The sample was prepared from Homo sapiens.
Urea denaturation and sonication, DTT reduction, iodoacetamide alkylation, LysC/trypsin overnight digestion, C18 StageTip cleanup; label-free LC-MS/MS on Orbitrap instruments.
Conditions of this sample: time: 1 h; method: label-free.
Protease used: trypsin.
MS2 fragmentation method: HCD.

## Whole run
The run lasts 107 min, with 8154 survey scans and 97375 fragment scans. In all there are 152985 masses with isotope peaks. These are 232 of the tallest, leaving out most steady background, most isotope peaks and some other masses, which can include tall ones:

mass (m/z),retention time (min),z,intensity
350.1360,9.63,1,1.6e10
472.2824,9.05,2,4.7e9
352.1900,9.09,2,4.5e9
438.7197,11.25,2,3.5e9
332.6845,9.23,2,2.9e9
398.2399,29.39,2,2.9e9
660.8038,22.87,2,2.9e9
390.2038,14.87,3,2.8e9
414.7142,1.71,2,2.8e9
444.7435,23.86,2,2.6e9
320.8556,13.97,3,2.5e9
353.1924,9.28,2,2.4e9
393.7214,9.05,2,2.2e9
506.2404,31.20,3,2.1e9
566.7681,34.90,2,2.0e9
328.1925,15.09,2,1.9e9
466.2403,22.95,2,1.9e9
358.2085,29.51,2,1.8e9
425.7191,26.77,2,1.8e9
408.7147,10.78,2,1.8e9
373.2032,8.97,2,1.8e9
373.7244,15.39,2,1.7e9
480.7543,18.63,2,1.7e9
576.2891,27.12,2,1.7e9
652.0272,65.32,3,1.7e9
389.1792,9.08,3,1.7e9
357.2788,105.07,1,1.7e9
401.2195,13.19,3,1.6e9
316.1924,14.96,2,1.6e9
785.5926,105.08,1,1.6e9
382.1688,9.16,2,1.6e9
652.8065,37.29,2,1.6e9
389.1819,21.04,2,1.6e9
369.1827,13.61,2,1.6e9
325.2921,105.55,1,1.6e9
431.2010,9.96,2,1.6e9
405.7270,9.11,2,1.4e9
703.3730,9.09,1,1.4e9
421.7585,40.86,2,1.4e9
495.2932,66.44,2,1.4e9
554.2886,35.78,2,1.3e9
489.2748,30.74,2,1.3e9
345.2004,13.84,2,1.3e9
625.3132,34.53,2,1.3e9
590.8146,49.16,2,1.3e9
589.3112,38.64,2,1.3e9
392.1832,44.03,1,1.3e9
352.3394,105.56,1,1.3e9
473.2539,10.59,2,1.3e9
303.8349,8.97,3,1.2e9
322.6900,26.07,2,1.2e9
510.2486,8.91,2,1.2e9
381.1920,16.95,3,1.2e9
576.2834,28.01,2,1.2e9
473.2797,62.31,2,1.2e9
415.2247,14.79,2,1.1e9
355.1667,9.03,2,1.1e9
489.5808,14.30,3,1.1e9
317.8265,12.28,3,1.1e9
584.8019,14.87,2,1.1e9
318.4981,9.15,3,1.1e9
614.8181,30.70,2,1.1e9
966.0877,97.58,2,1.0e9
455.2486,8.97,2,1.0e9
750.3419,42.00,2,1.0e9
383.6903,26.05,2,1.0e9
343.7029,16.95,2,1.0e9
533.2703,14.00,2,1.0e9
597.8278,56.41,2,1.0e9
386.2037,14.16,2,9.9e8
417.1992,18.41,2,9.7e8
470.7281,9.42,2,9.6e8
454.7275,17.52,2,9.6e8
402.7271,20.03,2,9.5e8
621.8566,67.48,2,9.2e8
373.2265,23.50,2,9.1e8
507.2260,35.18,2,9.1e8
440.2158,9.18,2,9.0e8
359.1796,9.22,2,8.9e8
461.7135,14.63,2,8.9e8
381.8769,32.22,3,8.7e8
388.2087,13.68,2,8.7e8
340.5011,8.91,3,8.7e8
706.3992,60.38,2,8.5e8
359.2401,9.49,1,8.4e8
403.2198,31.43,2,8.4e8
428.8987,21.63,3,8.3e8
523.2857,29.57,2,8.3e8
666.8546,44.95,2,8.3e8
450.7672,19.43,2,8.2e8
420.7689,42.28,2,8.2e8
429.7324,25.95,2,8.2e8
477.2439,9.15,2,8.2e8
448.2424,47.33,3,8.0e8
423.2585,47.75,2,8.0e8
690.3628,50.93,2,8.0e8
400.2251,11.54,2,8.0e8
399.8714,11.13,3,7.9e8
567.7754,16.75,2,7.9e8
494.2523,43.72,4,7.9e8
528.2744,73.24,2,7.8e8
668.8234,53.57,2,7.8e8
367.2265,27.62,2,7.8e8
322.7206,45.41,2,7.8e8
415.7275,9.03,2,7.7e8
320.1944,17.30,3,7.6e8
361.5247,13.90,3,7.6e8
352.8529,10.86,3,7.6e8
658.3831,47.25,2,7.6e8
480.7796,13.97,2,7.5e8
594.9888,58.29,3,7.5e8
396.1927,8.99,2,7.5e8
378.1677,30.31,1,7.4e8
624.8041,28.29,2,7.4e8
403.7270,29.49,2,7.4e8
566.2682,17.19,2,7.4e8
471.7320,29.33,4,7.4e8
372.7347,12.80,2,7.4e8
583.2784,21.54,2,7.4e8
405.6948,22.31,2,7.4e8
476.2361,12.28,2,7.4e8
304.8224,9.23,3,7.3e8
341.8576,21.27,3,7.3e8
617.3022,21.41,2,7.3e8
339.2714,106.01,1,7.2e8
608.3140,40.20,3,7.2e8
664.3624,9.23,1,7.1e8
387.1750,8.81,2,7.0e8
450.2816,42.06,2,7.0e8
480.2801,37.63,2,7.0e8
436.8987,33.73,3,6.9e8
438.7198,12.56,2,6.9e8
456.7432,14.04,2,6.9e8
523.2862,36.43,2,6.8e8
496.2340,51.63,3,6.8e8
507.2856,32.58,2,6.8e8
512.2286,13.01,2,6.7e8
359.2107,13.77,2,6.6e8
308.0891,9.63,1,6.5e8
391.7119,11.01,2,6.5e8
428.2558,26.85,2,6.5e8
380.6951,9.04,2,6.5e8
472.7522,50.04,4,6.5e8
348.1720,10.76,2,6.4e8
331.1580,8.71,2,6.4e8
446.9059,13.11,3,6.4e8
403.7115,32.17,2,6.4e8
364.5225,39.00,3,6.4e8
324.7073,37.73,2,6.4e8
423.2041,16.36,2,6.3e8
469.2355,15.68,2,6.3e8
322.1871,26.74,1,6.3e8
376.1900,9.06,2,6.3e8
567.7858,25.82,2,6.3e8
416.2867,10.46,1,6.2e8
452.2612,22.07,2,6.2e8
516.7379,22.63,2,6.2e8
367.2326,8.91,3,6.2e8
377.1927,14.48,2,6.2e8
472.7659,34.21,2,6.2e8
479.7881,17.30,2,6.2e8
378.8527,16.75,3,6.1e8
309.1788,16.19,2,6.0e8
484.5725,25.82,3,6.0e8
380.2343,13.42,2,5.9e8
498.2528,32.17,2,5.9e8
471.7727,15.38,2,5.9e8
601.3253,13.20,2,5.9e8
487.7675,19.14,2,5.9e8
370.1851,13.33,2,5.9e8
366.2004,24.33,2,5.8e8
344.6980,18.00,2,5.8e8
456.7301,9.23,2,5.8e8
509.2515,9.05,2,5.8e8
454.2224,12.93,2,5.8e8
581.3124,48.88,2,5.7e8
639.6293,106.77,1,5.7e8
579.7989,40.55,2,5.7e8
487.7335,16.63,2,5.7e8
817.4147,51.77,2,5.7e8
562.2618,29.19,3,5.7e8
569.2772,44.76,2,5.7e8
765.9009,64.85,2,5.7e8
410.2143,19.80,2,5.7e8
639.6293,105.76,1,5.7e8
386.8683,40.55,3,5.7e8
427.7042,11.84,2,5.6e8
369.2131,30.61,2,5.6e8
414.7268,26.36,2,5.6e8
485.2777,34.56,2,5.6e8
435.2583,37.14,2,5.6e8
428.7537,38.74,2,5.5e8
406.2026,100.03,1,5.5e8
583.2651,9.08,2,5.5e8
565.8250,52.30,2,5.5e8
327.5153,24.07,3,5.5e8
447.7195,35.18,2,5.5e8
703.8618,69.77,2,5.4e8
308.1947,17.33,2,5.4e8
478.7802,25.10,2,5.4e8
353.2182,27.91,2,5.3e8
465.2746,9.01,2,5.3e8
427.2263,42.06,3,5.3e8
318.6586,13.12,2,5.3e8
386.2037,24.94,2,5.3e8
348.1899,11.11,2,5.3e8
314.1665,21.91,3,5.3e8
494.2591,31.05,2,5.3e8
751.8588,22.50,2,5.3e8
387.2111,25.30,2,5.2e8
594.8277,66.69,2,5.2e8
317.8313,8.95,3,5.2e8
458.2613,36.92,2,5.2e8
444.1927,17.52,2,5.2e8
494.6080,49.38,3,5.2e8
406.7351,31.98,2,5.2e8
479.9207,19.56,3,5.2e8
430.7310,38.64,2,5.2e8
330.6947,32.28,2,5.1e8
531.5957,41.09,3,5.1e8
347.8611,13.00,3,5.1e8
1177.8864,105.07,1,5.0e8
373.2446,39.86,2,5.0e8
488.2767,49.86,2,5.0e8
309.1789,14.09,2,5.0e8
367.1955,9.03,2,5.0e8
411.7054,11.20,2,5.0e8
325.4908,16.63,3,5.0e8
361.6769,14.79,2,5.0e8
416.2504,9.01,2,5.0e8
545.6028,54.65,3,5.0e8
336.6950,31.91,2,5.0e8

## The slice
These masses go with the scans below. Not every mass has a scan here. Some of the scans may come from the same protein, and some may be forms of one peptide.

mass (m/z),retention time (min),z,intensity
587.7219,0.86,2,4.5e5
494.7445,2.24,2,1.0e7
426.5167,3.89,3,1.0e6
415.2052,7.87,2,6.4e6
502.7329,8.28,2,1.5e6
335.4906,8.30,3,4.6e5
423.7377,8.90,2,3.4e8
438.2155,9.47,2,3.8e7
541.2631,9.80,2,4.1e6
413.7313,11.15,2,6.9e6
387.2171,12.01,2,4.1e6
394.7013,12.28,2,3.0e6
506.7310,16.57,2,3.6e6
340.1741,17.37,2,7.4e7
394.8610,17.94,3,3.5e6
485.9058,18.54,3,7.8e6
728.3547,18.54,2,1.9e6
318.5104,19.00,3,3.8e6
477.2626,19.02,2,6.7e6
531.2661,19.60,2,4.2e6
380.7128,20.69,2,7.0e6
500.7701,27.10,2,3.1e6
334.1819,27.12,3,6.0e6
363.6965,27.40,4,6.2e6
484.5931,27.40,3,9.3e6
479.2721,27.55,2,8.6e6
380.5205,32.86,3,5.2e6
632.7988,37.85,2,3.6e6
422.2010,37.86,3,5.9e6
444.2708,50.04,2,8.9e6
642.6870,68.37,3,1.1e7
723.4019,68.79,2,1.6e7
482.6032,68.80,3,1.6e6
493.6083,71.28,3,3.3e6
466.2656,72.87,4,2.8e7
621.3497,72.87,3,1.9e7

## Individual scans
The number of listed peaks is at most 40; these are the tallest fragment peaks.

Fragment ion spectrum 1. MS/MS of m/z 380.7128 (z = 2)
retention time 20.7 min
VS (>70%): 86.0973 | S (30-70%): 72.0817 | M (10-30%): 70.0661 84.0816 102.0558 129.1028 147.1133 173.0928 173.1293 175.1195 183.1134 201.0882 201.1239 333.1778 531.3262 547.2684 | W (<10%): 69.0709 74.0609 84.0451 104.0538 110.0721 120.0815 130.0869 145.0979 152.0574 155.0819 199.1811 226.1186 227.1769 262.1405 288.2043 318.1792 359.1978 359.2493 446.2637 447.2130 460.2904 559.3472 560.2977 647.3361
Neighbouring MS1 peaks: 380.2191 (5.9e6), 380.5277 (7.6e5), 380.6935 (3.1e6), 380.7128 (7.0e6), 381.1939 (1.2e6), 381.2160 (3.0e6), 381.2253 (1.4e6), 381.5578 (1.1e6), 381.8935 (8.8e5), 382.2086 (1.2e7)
First choice: ISIEGNK, confident, 99%
Fragment ions:
ion	m/z
Imm-L/I	86.10
y1-H2O+	129.10
b2+	201.12
b2-H2O+	183.11
y1+	147.11
Imm-K-NH3	84.08
a2+	173.13
Imm-E	102.06
y6+	647.34
y3+	318.18
y1-NH3+	130.09
y5+	560.30
y4+	447.21
Imm-E-H2O	84.05

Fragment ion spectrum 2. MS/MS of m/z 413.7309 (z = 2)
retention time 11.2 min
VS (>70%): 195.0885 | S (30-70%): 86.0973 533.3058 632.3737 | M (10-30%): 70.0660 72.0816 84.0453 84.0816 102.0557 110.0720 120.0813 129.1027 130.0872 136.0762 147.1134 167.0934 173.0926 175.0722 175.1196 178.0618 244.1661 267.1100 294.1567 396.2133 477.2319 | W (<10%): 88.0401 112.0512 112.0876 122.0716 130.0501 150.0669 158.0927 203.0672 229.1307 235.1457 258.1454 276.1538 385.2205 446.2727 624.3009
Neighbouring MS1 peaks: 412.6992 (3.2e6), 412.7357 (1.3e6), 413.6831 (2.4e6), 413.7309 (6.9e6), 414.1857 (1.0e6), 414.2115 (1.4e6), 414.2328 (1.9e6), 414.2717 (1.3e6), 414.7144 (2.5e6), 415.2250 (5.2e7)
First choice: GHVSSLAR, confident, 99%
Fragment ions:
ion	m/z
b2+	195.09
y6+	632.37
y5+	533.31
Imm-L/I	86.10
Imm-H	110.07
a2+	167.09
y1+	175.12
Imm-V	72.08
internal SS	175.07
b3+	294.16
Imm-R-NH3	112.09
y7++	385.22
y2-NH3+	229.13
y1-NH3+	158.09
y4+	446.27

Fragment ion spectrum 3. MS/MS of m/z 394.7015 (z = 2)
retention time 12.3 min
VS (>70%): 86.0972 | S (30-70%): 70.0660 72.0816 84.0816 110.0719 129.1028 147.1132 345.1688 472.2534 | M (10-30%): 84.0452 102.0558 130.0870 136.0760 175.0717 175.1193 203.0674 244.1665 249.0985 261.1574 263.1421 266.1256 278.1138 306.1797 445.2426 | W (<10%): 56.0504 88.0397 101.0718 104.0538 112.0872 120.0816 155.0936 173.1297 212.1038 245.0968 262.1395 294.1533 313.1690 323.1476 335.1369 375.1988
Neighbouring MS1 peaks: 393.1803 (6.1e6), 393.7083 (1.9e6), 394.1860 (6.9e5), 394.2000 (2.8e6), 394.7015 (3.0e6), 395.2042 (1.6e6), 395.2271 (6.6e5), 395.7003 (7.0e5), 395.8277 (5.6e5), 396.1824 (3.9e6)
First choice: VPM[+15.9949]PSNK, confident, 98%
Fragment ions:
ion	m/z
Imm-P	70.07
y1-H2O+	129.10
y1+	147.11
Imm-K-NH3	84.08
Imm-V	72.08
y6++	345.17
y1-NH3+	130.09
y4+	445.24
y2+	261.16
y6-CH4SO++	313.17
Imm-M	104.05

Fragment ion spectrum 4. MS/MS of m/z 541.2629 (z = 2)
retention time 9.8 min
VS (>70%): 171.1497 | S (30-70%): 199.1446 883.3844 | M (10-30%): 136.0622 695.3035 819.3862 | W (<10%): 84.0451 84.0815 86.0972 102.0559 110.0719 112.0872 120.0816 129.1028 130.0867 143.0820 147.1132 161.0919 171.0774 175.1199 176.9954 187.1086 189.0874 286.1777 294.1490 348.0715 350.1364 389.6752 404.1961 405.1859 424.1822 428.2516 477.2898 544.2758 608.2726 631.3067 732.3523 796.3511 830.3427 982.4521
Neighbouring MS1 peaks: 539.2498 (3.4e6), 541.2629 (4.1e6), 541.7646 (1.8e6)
First choice: VVSTSGEQM[+15.9949]K, confident, 99%
Fragment ions:
ion	m/z
a2+	171.15
b2+	199.14
y8+	883.38
y8-CH4SO+	819.39
y6+	695.30
y1-H2O+	129.10
y6-CH4SO+	631.31
y5+	608.27
y2+	294.15
Imm-K-NH3	84.08
y7+	796.35
y1+	147.11
y5-CH4SO+	544.28
internal ST	189.09
y7-CH4SO+	732.35
b3+	286.18
internal ST-H2O	171.08
internal ST-CO	161.09
y3-H2O+	404.20
y3-NH3+	405.19
internal VS	187.11
Imm-E	102.06
y1-NH3+	130.09
y9+	982.45
y7-H2O++	389.68
Imm-E-H2O	84.05

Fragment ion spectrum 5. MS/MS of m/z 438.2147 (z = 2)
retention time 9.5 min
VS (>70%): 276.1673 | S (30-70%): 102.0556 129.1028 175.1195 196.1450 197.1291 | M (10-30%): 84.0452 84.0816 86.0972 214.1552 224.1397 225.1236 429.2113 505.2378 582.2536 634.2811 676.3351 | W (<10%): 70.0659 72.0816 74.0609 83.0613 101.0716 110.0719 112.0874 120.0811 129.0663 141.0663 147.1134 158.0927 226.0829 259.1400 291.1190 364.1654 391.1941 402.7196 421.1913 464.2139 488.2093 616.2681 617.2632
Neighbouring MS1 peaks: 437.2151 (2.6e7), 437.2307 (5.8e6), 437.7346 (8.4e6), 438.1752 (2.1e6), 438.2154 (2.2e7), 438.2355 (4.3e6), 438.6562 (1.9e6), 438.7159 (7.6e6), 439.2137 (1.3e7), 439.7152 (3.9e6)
First choice: QLENDTR, confident, 99%
Fragment ions:
ion	m/z
y2+	276.17
y1+	175.12
Imm-E	102.06
y5+	634.28
Imm-L/I	86.10
prec-H2O++	429.21
Imm-E-H2O	84.05
y4+	505.24
b5-H2O+	582.25
a2+	214.16
b2-H2O+	224.14
b2-NH3+	225.12
a1+	101.07
y1-NH3+	158.09
y5-H2O+	616.27
y3+	391.19
Imm-T	74.06
Imm-R-NH3	112.09
y2-NH3+	259.14
y4-NH3+	488.21

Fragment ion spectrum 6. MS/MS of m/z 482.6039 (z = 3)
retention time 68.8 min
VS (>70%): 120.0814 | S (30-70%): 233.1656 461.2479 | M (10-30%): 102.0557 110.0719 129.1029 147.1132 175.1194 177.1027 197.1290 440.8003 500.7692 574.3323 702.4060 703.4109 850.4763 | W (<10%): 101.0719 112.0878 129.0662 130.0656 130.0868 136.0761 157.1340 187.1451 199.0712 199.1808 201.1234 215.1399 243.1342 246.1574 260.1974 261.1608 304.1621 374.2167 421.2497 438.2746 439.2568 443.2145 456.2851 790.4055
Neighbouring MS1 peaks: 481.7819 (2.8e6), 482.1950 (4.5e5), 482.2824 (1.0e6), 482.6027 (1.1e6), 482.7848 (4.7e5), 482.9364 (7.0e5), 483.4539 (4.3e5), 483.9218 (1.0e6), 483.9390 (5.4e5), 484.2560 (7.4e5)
First choice: QLLTLSSELSQAR, confident, 99%
Fragment ions:
ion	m/z
y4+	461.25
y5+	574.33
y1+	175.12
Imm-E	102.06
y3+	374.22
Imm-R-NH3	112.09
b4-H2O+	438.27
a1+	101.07
y2+	246.16
y7+	790.41
b4-NH3+	439.26
b4+	456.29

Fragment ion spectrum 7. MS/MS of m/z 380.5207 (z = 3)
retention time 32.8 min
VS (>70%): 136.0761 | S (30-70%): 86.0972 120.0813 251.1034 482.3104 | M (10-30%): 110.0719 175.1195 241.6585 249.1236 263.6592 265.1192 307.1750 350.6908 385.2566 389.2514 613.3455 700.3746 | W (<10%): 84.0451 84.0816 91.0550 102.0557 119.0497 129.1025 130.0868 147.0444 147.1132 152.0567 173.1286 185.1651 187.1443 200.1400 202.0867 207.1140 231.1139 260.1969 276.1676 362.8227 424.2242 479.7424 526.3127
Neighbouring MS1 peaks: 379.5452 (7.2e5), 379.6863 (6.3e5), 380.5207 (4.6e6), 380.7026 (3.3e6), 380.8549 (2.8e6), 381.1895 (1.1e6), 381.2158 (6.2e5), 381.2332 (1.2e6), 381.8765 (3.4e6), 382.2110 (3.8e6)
First choice: YEFSSHITR, confident, 99%
Fragment ions:
ion	m/z
Imm-Y	136.08
Imm-L/I	86.10
Imm-F	120.08
y6+	700.37
y3+	389.25
y4++	263.66
y1+	175.12
a2+	265.12
Imm-H	110.07
y5+	613.35
y6++	350.69
y5++	307.18
y7++	424.22
y2+	276.17
y8-H2O++	479.74
y4+	526.31
Imm-E-H2O	84.05
Imm-E	102.06

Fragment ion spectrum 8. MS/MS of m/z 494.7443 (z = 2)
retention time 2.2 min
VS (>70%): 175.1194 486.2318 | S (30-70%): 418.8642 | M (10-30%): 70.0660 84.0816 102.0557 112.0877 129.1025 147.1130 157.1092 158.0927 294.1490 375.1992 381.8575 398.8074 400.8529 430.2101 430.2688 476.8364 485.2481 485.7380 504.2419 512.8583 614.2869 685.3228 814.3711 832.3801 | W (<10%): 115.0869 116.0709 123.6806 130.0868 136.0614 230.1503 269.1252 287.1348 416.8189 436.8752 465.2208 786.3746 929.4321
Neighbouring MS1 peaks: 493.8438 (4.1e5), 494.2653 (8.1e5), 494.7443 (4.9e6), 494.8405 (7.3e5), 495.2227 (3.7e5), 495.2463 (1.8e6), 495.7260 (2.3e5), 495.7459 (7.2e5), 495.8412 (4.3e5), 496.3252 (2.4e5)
First choice: RAQEEAER, confident, 99%
Fragment ions:
ion	m/z
prec-NH3++	486.23
y1+	175.12
b7+	814.37
b5+	614.29
Imm-R-NH3	112.09
y1-NH3+	158.09
y3+	375.20
Imm-E	102.06
b6+	685.32
y7+	832.38
y4+	504.24
y1-H2O+	157.11
prec-H2O++	485.74
b4+	485.25
a7+	786.37
y2-NH3+	287.13

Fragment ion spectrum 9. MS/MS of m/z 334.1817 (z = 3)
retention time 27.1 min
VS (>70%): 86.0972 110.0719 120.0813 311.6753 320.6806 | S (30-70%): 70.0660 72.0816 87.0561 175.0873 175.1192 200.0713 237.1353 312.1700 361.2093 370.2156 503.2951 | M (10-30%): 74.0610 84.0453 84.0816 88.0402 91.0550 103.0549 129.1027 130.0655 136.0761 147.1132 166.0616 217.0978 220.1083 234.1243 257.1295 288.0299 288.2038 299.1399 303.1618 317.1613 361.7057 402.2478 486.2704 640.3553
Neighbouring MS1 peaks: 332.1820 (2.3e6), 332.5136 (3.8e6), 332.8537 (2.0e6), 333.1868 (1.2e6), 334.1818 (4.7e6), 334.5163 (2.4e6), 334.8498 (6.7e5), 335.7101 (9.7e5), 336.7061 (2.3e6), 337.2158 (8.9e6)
First choice: NFVHTNLR, confident, 99%
Fragment ions:
ion	m/z
y5++	320.68
Imm-L/I	86.10
Imm-H	110.07
y5-H2O++	311.68
Imm-F	120.08
y4+	503.30
y1+	175.12
y5-NH3++	312.17
Imm-V	72.08
a1+	87.06
y6++	370.22
internal VH	237.14
y6-H2O++	361.21
y2+	288.20
Imm-T	74.06
y6-NH3++	361.71
y3+	402.25
a2+	234.12
y5+	640.36
y4-NH3+	486.27

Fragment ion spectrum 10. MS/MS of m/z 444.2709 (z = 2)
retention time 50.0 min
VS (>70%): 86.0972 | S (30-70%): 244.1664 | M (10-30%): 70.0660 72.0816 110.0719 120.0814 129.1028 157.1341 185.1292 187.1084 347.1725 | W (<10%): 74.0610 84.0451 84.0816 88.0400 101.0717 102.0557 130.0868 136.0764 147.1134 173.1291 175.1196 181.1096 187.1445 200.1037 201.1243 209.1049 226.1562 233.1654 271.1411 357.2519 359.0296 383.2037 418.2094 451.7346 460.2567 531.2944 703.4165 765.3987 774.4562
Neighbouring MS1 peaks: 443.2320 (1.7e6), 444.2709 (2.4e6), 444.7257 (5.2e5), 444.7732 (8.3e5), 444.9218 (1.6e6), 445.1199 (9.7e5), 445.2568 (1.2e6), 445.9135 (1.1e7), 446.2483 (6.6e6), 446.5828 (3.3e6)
First choice: LAAQFIPK, confident, 99%
Fragment ions:
ion	m/z
Imm-L/I	86.10
y2+	244.17
a2+	157.13
Imm-F	120.08
b2+	185.13
Imm-P	70.07
internal AQF	347.17
y1-H2O+	129.10
Imm-K-NH3	84.08
y1+	147.11
internal AQ	200.10
internal AAQF	418.21
y6+	703.42
internal AAQ	271.14
Imm-Q	101.07
y1-NH3+	130.09
y2-H2O+	226.16
Imm-Q-NH3	84.05
y7+	774.46
b5+	531.29
y3+	357.25
internal AQFI	460.26

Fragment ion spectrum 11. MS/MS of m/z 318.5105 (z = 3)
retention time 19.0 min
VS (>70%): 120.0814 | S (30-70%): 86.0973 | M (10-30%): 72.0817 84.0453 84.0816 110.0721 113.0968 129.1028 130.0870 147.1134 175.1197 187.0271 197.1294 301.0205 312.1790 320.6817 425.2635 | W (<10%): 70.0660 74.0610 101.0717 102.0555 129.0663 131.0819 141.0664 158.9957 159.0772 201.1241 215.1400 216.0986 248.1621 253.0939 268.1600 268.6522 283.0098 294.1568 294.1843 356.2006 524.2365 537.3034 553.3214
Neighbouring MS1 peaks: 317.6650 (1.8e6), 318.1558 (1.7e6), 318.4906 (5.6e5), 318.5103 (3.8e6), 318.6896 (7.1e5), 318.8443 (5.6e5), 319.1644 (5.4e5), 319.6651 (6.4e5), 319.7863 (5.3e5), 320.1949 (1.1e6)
First choice: ELASQIHR, confident, 99%
Fragment ions:
ion	m/z
Imm-L/I	86.10
Imm-H	110.07
y1+	175.12
Imm-E-H2O	84.05
y3+	425.26
y2+	312.18
y5++	320.68
Imm-Q	101.07
y6++	356.20
y4-NH3++	268.65
y4+	553.32
a2+	215.14
a1+	102.06

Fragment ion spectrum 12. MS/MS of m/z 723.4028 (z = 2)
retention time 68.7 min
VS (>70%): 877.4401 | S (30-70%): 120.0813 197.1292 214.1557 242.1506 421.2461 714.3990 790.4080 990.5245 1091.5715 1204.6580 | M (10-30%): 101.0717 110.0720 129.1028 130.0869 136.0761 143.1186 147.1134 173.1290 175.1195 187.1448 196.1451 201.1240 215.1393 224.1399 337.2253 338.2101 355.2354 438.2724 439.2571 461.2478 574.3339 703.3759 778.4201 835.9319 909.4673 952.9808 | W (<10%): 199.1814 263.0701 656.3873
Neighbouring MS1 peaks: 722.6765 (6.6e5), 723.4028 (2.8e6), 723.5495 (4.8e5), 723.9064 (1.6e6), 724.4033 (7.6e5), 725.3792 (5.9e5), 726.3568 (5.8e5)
The same neutral mass as scan 6, in a different charge state and at about the same time. Shared peaks include scan 6's y1+, y4+, y5+ and y7+.
First choice: QLLTLSSELSQAR, confident, 99%
Fragment ions:
ion	m/z
y8+	877.44
a2+	214.16
y10+	1091.57
y9+	990.52
b2+	242.15
y11+	1204.66
prec-H2O++	714.40
y7+	790.41
internal LT-H2O	197.13
y1+	175.12
b3+	355.24
b2-H2O+	224.14
b4-NH3+	439.26
y5+	574.33
internal LT-CO	187.14
internal LT	215.14
a1+	101.07
y4+	461.25
b4-H2O+	438.27
b3-NH3+	338.21
y6+	703.38
internal LS	201.12
b3-H2O+	337.23
internal LS-CO	173.13

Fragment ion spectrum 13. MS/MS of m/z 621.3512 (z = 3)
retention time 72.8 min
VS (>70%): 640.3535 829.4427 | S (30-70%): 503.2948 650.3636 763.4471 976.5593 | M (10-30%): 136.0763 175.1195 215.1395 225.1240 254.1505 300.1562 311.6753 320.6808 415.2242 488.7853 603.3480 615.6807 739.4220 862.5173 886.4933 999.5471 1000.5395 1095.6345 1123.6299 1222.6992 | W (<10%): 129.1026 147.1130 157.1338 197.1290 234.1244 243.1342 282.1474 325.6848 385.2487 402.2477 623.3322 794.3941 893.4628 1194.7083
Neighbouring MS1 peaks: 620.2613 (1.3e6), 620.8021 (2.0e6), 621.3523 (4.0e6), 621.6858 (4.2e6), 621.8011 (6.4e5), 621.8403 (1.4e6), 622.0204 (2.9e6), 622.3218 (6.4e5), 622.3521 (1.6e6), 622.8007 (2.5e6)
Against scan 9, the neutral mass is about 861.51 Da heavier. Recurring here: scan 9's y1+, y3+, y4+, y5+ and y5++.
First choice: APIRPDIVNFVHTNLR, confident, 99%
Fragment ions:
ion	m/z
y5+	640.35
b9+	976.56
b7+	763.45
b6+	650.36
y4+	503.29
y8+	1000.54
y6+	739.42
y5++	320.68
y1+	175.12
b8+	862.52
b10+	1123.63
y5-H2O++	311.68
b9++	488.79
y7+	886.49
b11+	1222.70
prec-NH3+++	615.68
a10+	1095.63
a11+	1194.71
b6++	325.68
y5-NH3+	623.33
y3+	402.25
Probably co-isolated: ELGLPEELVSR (2+), giving b2+ 243.13, b3+ 300.16, y5+ 603.35, y7+ 829.44, y9+ 999.55

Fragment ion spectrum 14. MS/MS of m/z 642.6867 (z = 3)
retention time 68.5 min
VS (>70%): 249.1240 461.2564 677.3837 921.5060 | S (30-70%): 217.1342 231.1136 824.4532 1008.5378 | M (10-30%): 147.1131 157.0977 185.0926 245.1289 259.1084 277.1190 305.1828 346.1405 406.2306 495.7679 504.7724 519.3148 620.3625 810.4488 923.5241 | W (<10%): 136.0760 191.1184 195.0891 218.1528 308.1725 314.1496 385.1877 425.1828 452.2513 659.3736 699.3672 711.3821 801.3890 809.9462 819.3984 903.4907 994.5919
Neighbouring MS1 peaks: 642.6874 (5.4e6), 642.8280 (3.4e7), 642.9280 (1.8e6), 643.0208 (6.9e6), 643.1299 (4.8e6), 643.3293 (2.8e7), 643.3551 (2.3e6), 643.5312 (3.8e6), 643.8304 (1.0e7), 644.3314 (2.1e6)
First choice: HGLPPSETIAIVEHINAK, fairly confident, 90%
Fragment ions:
ion	m/z
y7+	810.45
y1+	147.11
y8+	923.52
b8+	819.40
b8-H2O+	801.39
y2+	218.15
b2+	195.09
y15++	809.95
y6+	711.38
b3+	308.17

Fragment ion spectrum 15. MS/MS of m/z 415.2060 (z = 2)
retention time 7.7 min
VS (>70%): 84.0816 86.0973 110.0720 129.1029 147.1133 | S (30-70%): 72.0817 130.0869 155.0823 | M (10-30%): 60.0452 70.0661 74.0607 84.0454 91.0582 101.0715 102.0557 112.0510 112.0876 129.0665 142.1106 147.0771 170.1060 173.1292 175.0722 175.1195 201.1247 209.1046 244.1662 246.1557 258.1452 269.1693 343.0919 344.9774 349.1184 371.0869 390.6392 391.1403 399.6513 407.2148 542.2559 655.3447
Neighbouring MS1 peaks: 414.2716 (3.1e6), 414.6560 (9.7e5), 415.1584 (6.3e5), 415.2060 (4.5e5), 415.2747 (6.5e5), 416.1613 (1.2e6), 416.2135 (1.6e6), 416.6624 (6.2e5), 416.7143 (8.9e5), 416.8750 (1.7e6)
First choice: SSLEEHK, fairly confident, 90%
Fragment ions:
ion	m/z
Imm-K-NH3	84.08
y1+	147.11
Imm-L/I	86.10
Imm-H	110.07
y1-H2O+	129.10
y1-NH3+	130.09
a2+	147.08
Imm-E	102.06
b2+	175.07
a1+	60.05
Imm-E-H2O	84.05
y4+	542.26
y5+	655.34

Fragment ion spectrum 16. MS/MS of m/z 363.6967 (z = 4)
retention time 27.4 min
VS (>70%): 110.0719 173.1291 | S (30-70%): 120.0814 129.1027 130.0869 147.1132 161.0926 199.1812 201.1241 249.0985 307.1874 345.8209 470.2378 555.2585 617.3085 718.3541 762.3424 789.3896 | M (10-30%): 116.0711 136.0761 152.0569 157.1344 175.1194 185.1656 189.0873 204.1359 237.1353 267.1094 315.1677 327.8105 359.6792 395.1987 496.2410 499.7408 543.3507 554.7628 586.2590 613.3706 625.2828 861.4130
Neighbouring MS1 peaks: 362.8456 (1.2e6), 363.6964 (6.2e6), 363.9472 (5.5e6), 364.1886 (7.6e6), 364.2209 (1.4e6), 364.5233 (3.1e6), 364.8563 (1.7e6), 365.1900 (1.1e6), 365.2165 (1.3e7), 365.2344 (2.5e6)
First choice: VLLQHVHEGYEK, confident, 99%
Fragment ions:
ion	m/z
Imm-H	110.07
y1-H2O+	129.10
y1+	147.11
y9-NH3++	555.26
y1-NH3+	130.09
y6+	762.34
y8++	499.74
a2+	185.17
Imm-Y	136.08
y9-H2O++	554.76
y5+	625.28
y4+	496.24
y7+	861.41
Probably co-isolated: TSLATFHEGK (3+), giving b2+ 189.09, y2+ 204.14, y4+ 470.24, y5+ 617.31, y6+ 718.35, y7+ 789.39

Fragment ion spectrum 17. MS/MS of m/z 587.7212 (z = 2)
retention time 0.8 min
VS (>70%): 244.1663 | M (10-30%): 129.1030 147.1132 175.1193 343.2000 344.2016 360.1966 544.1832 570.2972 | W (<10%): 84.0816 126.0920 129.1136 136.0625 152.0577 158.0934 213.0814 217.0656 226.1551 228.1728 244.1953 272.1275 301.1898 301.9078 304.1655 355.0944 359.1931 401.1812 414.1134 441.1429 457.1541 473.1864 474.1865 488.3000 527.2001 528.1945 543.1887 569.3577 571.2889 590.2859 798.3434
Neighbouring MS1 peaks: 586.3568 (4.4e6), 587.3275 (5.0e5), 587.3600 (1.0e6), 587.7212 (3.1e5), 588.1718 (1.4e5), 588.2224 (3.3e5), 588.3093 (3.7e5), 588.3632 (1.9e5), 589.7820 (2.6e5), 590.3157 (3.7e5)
First choice: M[+15.9949]NDSM[+15.9949]DTSNK, tentative, 60%
Fragment ions:
ion	m/z
y1-H2O+	129.10
y1+	147.11
Imm-K-NH3	84.08
y7+	798.34

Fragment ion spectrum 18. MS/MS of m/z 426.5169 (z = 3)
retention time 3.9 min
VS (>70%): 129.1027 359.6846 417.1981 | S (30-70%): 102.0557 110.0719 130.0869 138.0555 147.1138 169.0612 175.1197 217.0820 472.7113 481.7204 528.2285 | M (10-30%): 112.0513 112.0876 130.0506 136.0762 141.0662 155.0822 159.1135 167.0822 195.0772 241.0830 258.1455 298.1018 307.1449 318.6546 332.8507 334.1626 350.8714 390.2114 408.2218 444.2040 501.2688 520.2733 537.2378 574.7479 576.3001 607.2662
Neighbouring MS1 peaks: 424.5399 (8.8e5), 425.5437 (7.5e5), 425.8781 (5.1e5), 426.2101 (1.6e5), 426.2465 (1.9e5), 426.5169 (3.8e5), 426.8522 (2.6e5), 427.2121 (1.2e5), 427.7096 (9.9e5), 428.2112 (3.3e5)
First choice: EGEEDGRDQSR, confident, 99%
Fragment ions:
ion	m/z
y6++	359.68
y7++	417.20
a1+	102.06
y8++	481.72
b2-H2O+	169.06
y8-H2O++	472.71
y1+	175.12
Imm-R-NH3	112.09
y10++	574.75
y9-H2O++	537.24
b3-H2O+	298.10
y3+	390.21

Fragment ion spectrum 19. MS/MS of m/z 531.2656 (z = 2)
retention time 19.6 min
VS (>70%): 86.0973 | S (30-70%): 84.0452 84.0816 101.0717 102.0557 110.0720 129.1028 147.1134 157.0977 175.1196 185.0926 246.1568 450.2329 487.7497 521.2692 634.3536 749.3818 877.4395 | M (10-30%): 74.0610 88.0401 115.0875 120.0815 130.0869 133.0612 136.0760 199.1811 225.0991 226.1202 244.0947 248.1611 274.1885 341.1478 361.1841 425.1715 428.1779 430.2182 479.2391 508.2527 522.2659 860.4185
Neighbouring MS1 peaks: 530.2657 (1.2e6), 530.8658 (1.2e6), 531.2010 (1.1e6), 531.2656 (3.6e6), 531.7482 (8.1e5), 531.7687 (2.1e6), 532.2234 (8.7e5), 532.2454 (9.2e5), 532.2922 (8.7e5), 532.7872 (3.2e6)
First choice: SPQDLASTSR, confident, 99%
Fragment ions:
ion	m/z
Imm-L/I	86.10
Imm-Q	101.07
y7+	749.38
y5+	521.27
a2+	157.10
Imm-Q-NH3	84.05
y9++	487.75
y1+	175.12
b2+	185.09
y6+	634.35
y4+	450.23
y8+	877.44
prec-H2O++	522.27
internal PQ	226.12
y8-H2O++	430.22
Imm-T	74.06
b4+	428.18
y9-NH3++	479.24
internal PQD	341.15
y8-NH3+	860.42
Imm-D	88.04
internal QD	244.09

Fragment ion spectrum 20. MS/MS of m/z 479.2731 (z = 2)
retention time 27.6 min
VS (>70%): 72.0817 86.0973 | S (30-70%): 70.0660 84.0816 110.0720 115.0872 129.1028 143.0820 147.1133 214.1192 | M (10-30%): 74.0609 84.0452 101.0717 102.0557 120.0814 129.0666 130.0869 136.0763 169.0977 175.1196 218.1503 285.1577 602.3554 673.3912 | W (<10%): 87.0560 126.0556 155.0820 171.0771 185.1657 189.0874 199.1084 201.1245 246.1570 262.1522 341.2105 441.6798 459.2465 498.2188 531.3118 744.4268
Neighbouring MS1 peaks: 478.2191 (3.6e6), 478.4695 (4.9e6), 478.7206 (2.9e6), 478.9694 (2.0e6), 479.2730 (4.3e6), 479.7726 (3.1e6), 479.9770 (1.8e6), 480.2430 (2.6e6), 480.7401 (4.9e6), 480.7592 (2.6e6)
First choice: AAAAAAALQ[+0.9840]AK, fairly confident, 95%
Fragment ions:
ion	m/z
Imm-L/I	86.10
b2+	143.08
y1+	147.11
y1-H2O+	129.10
Imm-K-NH3	84.08
a2+	115.09
b3+	214.12
y1-NH3+	130.09
y7+	673.39
b4+	285.16
y2+	218.15
y6+	602.36
y8+	744.43
y5+	531.31
y2-NH3+	201.12

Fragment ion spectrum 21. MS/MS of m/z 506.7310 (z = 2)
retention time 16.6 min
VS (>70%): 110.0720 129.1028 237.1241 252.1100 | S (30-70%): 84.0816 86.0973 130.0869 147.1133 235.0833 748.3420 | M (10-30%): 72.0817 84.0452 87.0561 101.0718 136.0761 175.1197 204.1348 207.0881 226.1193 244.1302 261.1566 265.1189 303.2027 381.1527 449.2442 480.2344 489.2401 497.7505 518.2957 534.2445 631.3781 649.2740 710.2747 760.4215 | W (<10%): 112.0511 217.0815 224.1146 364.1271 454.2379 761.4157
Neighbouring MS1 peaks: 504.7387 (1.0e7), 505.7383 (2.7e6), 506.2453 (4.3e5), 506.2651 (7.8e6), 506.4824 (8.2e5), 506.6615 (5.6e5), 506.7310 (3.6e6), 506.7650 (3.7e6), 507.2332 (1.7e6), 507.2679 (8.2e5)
First choice: TYVDQAC[+57.0215]R, confident, 99%
Fragment ions:
ion	m/z
a2+	237.12
y6+	748.34
b2+	265.12
y5+	649.27
Imm-V	72.08
y1+	175.12
y4+	534.24
Imm-Y	136.08
Imm-Q	101.07
Imm-Q-NH3	84.05
Probably co-isolated: NHELSGLNK (2+), giving y1+ 147.11, b2+ 252.11, y2+ 261.16, b3+ 381.15, y5+ 518.30, y6+ 631.38, y7+ 760.42

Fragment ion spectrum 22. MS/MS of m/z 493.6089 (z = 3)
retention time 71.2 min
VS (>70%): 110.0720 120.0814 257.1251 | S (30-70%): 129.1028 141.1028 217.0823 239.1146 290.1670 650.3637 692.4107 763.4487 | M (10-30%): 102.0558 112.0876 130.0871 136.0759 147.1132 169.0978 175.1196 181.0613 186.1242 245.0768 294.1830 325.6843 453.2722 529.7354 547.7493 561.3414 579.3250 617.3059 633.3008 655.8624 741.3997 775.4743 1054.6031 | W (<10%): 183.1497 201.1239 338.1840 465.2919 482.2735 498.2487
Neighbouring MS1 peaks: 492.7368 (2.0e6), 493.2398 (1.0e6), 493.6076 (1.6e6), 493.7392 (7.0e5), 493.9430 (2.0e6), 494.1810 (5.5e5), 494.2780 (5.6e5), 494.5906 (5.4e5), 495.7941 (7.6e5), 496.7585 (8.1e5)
Relative to scan 13, the neutral mass is about 383.23 Da lighter. Shared peaks include that scan's b6+, b6++ and b7+. Moved by the same mass: that scan's y5+ to 257.13 (y2+ here), y8+ to 617.31 (y5+ here).
First choice: APIRPDIVNFVHT, fairly confident, 90%
Fragment ions:
ion	m/z
Imm-H	110.07
Imm-F	120.08
y2+	257.13
b6+	650.36
y2-H2O+	239.11
b7+	763.45
internal PIRPDI	692.41
a2+	141.10
internal PIRPD	579.33
y5+	617.31
b2+	169.10
y1-H2O+	102.06
b6++	325.68
y11++	655.86
Imm-R-NH3	112.09
internal NFVH	498.25
internal IRPD	482.27
y3-H2O+	338.18

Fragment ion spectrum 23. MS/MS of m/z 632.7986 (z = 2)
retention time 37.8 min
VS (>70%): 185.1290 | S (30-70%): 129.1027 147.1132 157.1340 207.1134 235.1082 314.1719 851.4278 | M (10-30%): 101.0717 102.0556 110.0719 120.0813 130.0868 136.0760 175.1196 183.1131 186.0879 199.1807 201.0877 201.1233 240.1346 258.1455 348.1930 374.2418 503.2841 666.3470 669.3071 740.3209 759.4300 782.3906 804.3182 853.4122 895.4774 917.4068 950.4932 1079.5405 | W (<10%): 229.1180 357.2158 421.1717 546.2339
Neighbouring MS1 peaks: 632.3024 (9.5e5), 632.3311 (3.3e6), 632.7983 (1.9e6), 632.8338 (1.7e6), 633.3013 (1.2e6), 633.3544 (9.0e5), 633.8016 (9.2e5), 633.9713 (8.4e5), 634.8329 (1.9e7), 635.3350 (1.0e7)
First choice: SFILEEHM[+15.9949]DK, confident, 99%
Fragment ions:
ion	m/z
a2+	207.11
b2+	235.11
y1-H2O+	129.10
y1+	147.11
Imm-E	102.06
y7-CH4SO+	853.41
y1-NH3+	130.09
Imm-H	110.07
y7+	917.41
Imm-F	120.08
b3+	348.19
y6+	804.32
y6-CH4SO+	740.32
y4+	546.23
Probably co-isolated: LAEVGQYEQVK (2+), giving b2+ 185.13, b3+ 314.17, y3+ 374.24, y4+ 503.28, y5+ 666.35, y7+ 851.43, y8+ 950.49, y9+ 1079.54

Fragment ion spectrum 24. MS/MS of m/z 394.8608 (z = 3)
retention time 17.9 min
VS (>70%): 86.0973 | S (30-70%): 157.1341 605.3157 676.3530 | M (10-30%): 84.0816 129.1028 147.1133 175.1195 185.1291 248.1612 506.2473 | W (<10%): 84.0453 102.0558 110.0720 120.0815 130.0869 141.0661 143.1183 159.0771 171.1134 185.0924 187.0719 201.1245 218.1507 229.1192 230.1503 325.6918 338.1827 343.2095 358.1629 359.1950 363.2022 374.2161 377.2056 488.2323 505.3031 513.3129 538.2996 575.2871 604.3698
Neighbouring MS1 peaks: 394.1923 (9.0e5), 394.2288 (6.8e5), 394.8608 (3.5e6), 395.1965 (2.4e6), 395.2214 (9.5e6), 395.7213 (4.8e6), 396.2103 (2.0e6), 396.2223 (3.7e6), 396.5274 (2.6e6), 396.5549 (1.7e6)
First choice: SNM[+15.9949]SPHGLPAR, confident, 99%
Fragment ions:
ion	m/z
Imm-L/I	86.10
y1+	175.12
Imm-H	110.07
y3+	343.21
y5+	513.31
y6++	325.69
y7++	374.22

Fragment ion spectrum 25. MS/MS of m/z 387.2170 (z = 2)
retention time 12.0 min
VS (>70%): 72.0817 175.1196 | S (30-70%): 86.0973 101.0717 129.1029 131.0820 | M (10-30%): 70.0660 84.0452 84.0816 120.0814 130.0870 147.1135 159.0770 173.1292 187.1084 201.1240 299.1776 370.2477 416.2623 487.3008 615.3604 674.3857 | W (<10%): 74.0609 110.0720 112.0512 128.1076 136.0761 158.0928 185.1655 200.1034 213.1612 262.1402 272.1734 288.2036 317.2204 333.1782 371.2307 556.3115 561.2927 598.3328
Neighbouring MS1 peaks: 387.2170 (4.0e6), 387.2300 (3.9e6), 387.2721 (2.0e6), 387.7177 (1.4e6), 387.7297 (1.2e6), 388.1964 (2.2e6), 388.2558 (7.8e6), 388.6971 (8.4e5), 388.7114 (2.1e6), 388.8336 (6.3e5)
First choice: SAQAGAIR, confident, 99%
Fragment ions:
ion	m/z
y1+	175.12
Imm-L/I	86.10
Imm-Q	101.07
a2+	131.08
y5+	487.30
b2+	159.08
y4+	416.26
Imm-Q-NH3	84.05
y6+	615.36
internal AGA	200.10
y2+	288.20
y1-NH3+	158.09
y6-NH3+	598.33

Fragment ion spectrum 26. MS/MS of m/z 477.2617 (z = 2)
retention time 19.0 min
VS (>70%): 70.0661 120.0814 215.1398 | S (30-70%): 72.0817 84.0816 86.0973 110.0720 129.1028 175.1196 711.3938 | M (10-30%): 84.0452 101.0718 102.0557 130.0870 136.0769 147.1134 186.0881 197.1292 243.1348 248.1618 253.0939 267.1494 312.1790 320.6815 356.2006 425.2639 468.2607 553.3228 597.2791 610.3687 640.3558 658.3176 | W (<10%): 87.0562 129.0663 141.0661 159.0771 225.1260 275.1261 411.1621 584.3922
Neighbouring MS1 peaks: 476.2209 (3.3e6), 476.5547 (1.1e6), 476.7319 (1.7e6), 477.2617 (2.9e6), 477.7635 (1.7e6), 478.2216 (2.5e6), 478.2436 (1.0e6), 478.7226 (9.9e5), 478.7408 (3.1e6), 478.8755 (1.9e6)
The same neutral mass as scan 11, at another charge and at about the same time. Shared peaks include scan 11's y1+, y2+, y3+, y4+, y5++ and y6++.
First choice: ELASQIHR, confident, 99%
Fragment ions:
ion	m/z
a2+	215.14
Imm-L/I	86.10
y1+	175.12
Imm-H	110.07
y6+	711.39
y5+	640.36
a1+	102.06
y2+	312.18
Imm-E-H2O	84.05
y3+	425.26
b2+	243.13
prec-H2O++	468.26
y6++	356.20
y5++	320.68
Imm-Q	101.07
y4+	553.32
b2-H2O+	225.13
internal AS	159.08
internal AS-H2O	141.07

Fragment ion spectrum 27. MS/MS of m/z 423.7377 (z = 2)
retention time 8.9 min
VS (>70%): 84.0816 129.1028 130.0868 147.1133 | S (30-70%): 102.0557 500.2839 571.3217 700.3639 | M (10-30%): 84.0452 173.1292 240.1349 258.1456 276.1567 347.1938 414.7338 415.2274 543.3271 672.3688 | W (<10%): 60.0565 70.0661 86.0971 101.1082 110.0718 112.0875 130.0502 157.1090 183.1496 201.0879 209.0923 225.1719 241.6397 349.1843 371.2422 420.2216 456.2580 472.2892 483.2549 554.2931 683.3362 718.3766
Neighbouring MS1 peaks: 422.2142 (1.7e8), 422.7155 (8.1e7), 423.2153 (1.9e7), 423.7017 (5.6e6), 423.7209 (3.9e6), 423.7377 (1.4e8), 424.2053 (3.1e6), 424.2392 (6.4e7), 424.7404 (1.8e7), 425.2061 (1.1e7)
First choice: RITEAEK, confident, 98%
Fragment ions:
ion	m/z
y1+	147.11
y1-H2O+	129.10
y1-NH3+	130.09
Imm-K-NH3	84.08
Imm-E	102.06
b4+	500.28
b5+	571.32
b6+	700.36
a6+	672.37
y2-H2O+	258.15
y3+	347.19
a5+	543.33
Imm-E-H2O	84.05
prec-NH3++	415.23
prec-H2O++	414.73
y2+	276.16
Imm-L/I	86.10
a4+	472.29
Imm-K	101.11
b3+	371.24
b4-NH3+	483.25
internal EA	201.09
b6-NH3+	683.34
b5-NH3+	554.29
b4-H2O++	241.64
Imm-R-NH3	112.09

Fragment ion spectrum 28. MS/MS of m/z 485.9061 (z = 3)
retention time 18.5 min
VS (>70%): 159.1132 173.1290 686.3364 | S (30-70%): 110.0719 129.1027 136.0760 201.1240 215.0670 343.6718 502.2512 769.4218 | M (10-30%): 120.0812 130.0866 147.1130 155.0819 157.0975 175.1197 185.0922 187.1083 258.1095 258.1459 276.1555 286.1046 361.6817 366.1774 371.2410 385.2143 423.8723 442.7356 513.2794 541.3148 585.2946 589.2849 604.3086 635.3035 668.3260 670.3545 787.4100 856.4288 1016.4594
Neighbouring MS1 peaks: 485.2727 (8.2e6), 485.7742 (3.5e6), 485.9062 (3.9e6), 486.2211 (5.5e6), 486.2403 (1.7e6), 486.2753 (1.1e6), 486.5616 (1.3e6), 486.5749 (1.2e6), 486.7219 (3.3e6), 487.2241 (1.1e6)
First choice: SVPGVC[+57.0215]GASQTHQK, fairly confident, 90%
Fragment ions:
ion	m/z
a2+	159.11
Imm-H	110.07
y1-H2O+	129.10
y12++	635.30
y1+	147.11
y12+++	423.87
y1-NH3+	130.09
y2-NH3+	258.15
b2+	187.11
y8+	856.43
y4+	513.28
y9+	1016.46

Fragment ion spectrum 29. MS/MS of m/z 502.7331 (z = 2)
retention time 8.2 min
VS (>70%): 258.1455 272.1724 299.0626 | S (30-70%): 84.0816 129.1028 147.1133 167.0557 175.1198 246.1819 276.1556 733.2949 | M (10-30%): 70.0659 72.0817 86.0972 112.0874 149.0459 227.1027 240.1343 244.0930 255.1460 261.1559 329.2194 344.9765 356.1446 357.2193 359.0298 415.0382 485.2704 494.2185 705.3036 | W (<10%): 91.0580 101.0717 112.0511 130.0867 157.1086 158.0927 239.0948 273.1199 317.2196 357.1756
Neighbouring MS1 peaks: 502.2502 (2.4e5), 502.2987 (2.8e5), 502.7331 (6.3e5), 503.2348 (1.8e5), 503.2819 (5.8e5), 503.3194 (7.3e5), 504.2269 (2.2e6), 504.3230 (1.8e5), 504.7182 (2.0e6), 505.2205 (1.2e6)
First choice: RC[+57.0215]ESAEPR, fairly confident, 85%
Fragment ions:
ion	m/z
y2+	272.17
y1+	175.12
b6+	733.29
Imm-P	70.07
a6+	705.30
prec-NH3++	494.22
y2-NH3+	255.15
Imm-R-NH3	112.09
y1-H2O+	157.11
y1-NH3+	158.09

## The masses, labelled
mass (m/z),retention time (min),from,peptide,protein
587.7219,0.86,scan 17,M[+15.9949]NDSM[+15.9949]DTSNK (uncertain),"RB1, if the peptide is right"
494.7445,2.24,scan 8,RAQEEAER,EZR
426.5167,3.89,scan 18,EGEEDGRDQSR,MTA1
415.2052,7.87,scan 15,SSLEEHK,IKZF1 (or a close relative)
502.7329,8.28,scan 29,RC[+57.0215]ESAEPR,PRPF6
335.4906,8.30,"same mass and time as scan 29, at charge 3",RC[+57.0215]ESAEPR,PRPF6
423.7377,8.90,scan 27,RITEAEK,EZR
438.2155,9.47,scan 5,QLENDTR,RB1
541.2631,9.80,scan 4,VVSTSGEQM[+15.9949]K,IKZF1
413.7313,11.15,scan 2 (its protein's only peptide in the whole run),GHVSSLAR,ISG20L2 (rests on one peptide)
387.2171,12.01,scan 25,SAQAGAIR,MRPS9
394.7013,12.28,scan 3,VPM[+15.9949]PSNK,IWS1
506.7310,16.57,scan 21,TYVDQAC[+57.0215]R,NXT2 (or a close relative)
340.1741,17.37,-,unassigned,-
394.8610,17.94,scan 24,SNM[+15.9949]SPHGLPAR,MTA1
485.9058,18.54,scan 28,SVPGVC[+57.0215]GASQTHQK,DDX52
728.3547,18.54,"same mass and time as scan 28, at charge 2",SVPGVC[+57.0215]GASQTHQK,DDX52
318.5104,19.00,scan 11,ELASQIHR,DDX52
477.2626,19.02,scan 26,ELASQIHR,DDX52
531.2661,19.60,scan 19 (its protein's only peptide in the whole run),SPQDLASTSR,CBX8 (rests on one peptide)
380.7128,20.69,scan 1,ISIEGNK,IWS1
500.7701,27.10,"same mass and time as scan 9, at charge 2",NFVHTNLR,RPL4
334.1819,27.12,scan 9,NFVHTNLR,RPL4
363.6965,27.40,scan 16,VLLQHVHEGYEK,ARIH1
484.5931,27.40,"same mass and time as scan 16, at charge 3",VLLQHVHEGYEK,ARIH1
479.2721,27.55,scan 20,AAAAAAALQ[+0.9840]AK,RPL4
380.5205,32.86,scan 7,YEFSSHITR,IKZF1
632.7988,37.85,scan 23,SFILEEHM[+15.9949]DK,HIBCH
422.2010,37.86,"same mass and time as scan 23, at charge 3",SFILEEHM[+15.9949]DK,HIBCH
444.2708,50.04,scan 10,LAAQFIPK,API5
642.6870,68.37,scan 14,HGLPPSETIAIVEHINAK,PLPBP
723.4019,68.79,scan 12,QLLTLSSELSQAR,EZR
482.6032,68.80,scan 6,QLLTLSSELSQAR,EZR
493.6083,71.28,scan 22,APIRPDIVNFVHT,RPL4
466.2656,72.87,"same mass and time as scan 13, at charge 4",APIRPDIVNFVHTNLR,RPL4
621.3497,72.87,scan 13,APIRPDIVNFVHTNLR,RPL4

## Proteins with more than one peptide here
- Scans 1 and 3: 2 peptides of Protein IWS1 homolog (IWS1, Q96ST2). These scans cover residues 754-760 and 810-816 of its 819 residues.
- Scans 4, 7 and 15: 3 peptides of DNA-binding protein Ikaros (IKZF1, Q13422). These scans cover residues 214-220, 451-460 and 503-511 of its 519 residues. 1 of the peptides could also come from a close relative.
- Scans 6, 8, 12 and 27: 3 peptides of Ezrin (EZR, P15311). These scans cover residues 381-388, 517-523 and 530-542 of its 586 residues.
- Scans 9, 13, 20 and 22: 4 peptides of Large ribosomal subunit protein uL4 (RPL4, P36578). These scans cover residues 30-45 and 354-364 of its 427 residues.
- Scans 11, 26 and 28: 2 peptides of Probable ATP-dependent RNA helicase DDX52 (DDX52, Q9Y2R4). These scans cover residues 54-67 and 245-252 of its 599 residues.
- Scans 18 and 24: 2 peptides of Metastasis-associated protein MTA1 (MTA1, Q13330). These scans cover residues 183-193 and 446-456 of its 715 residues.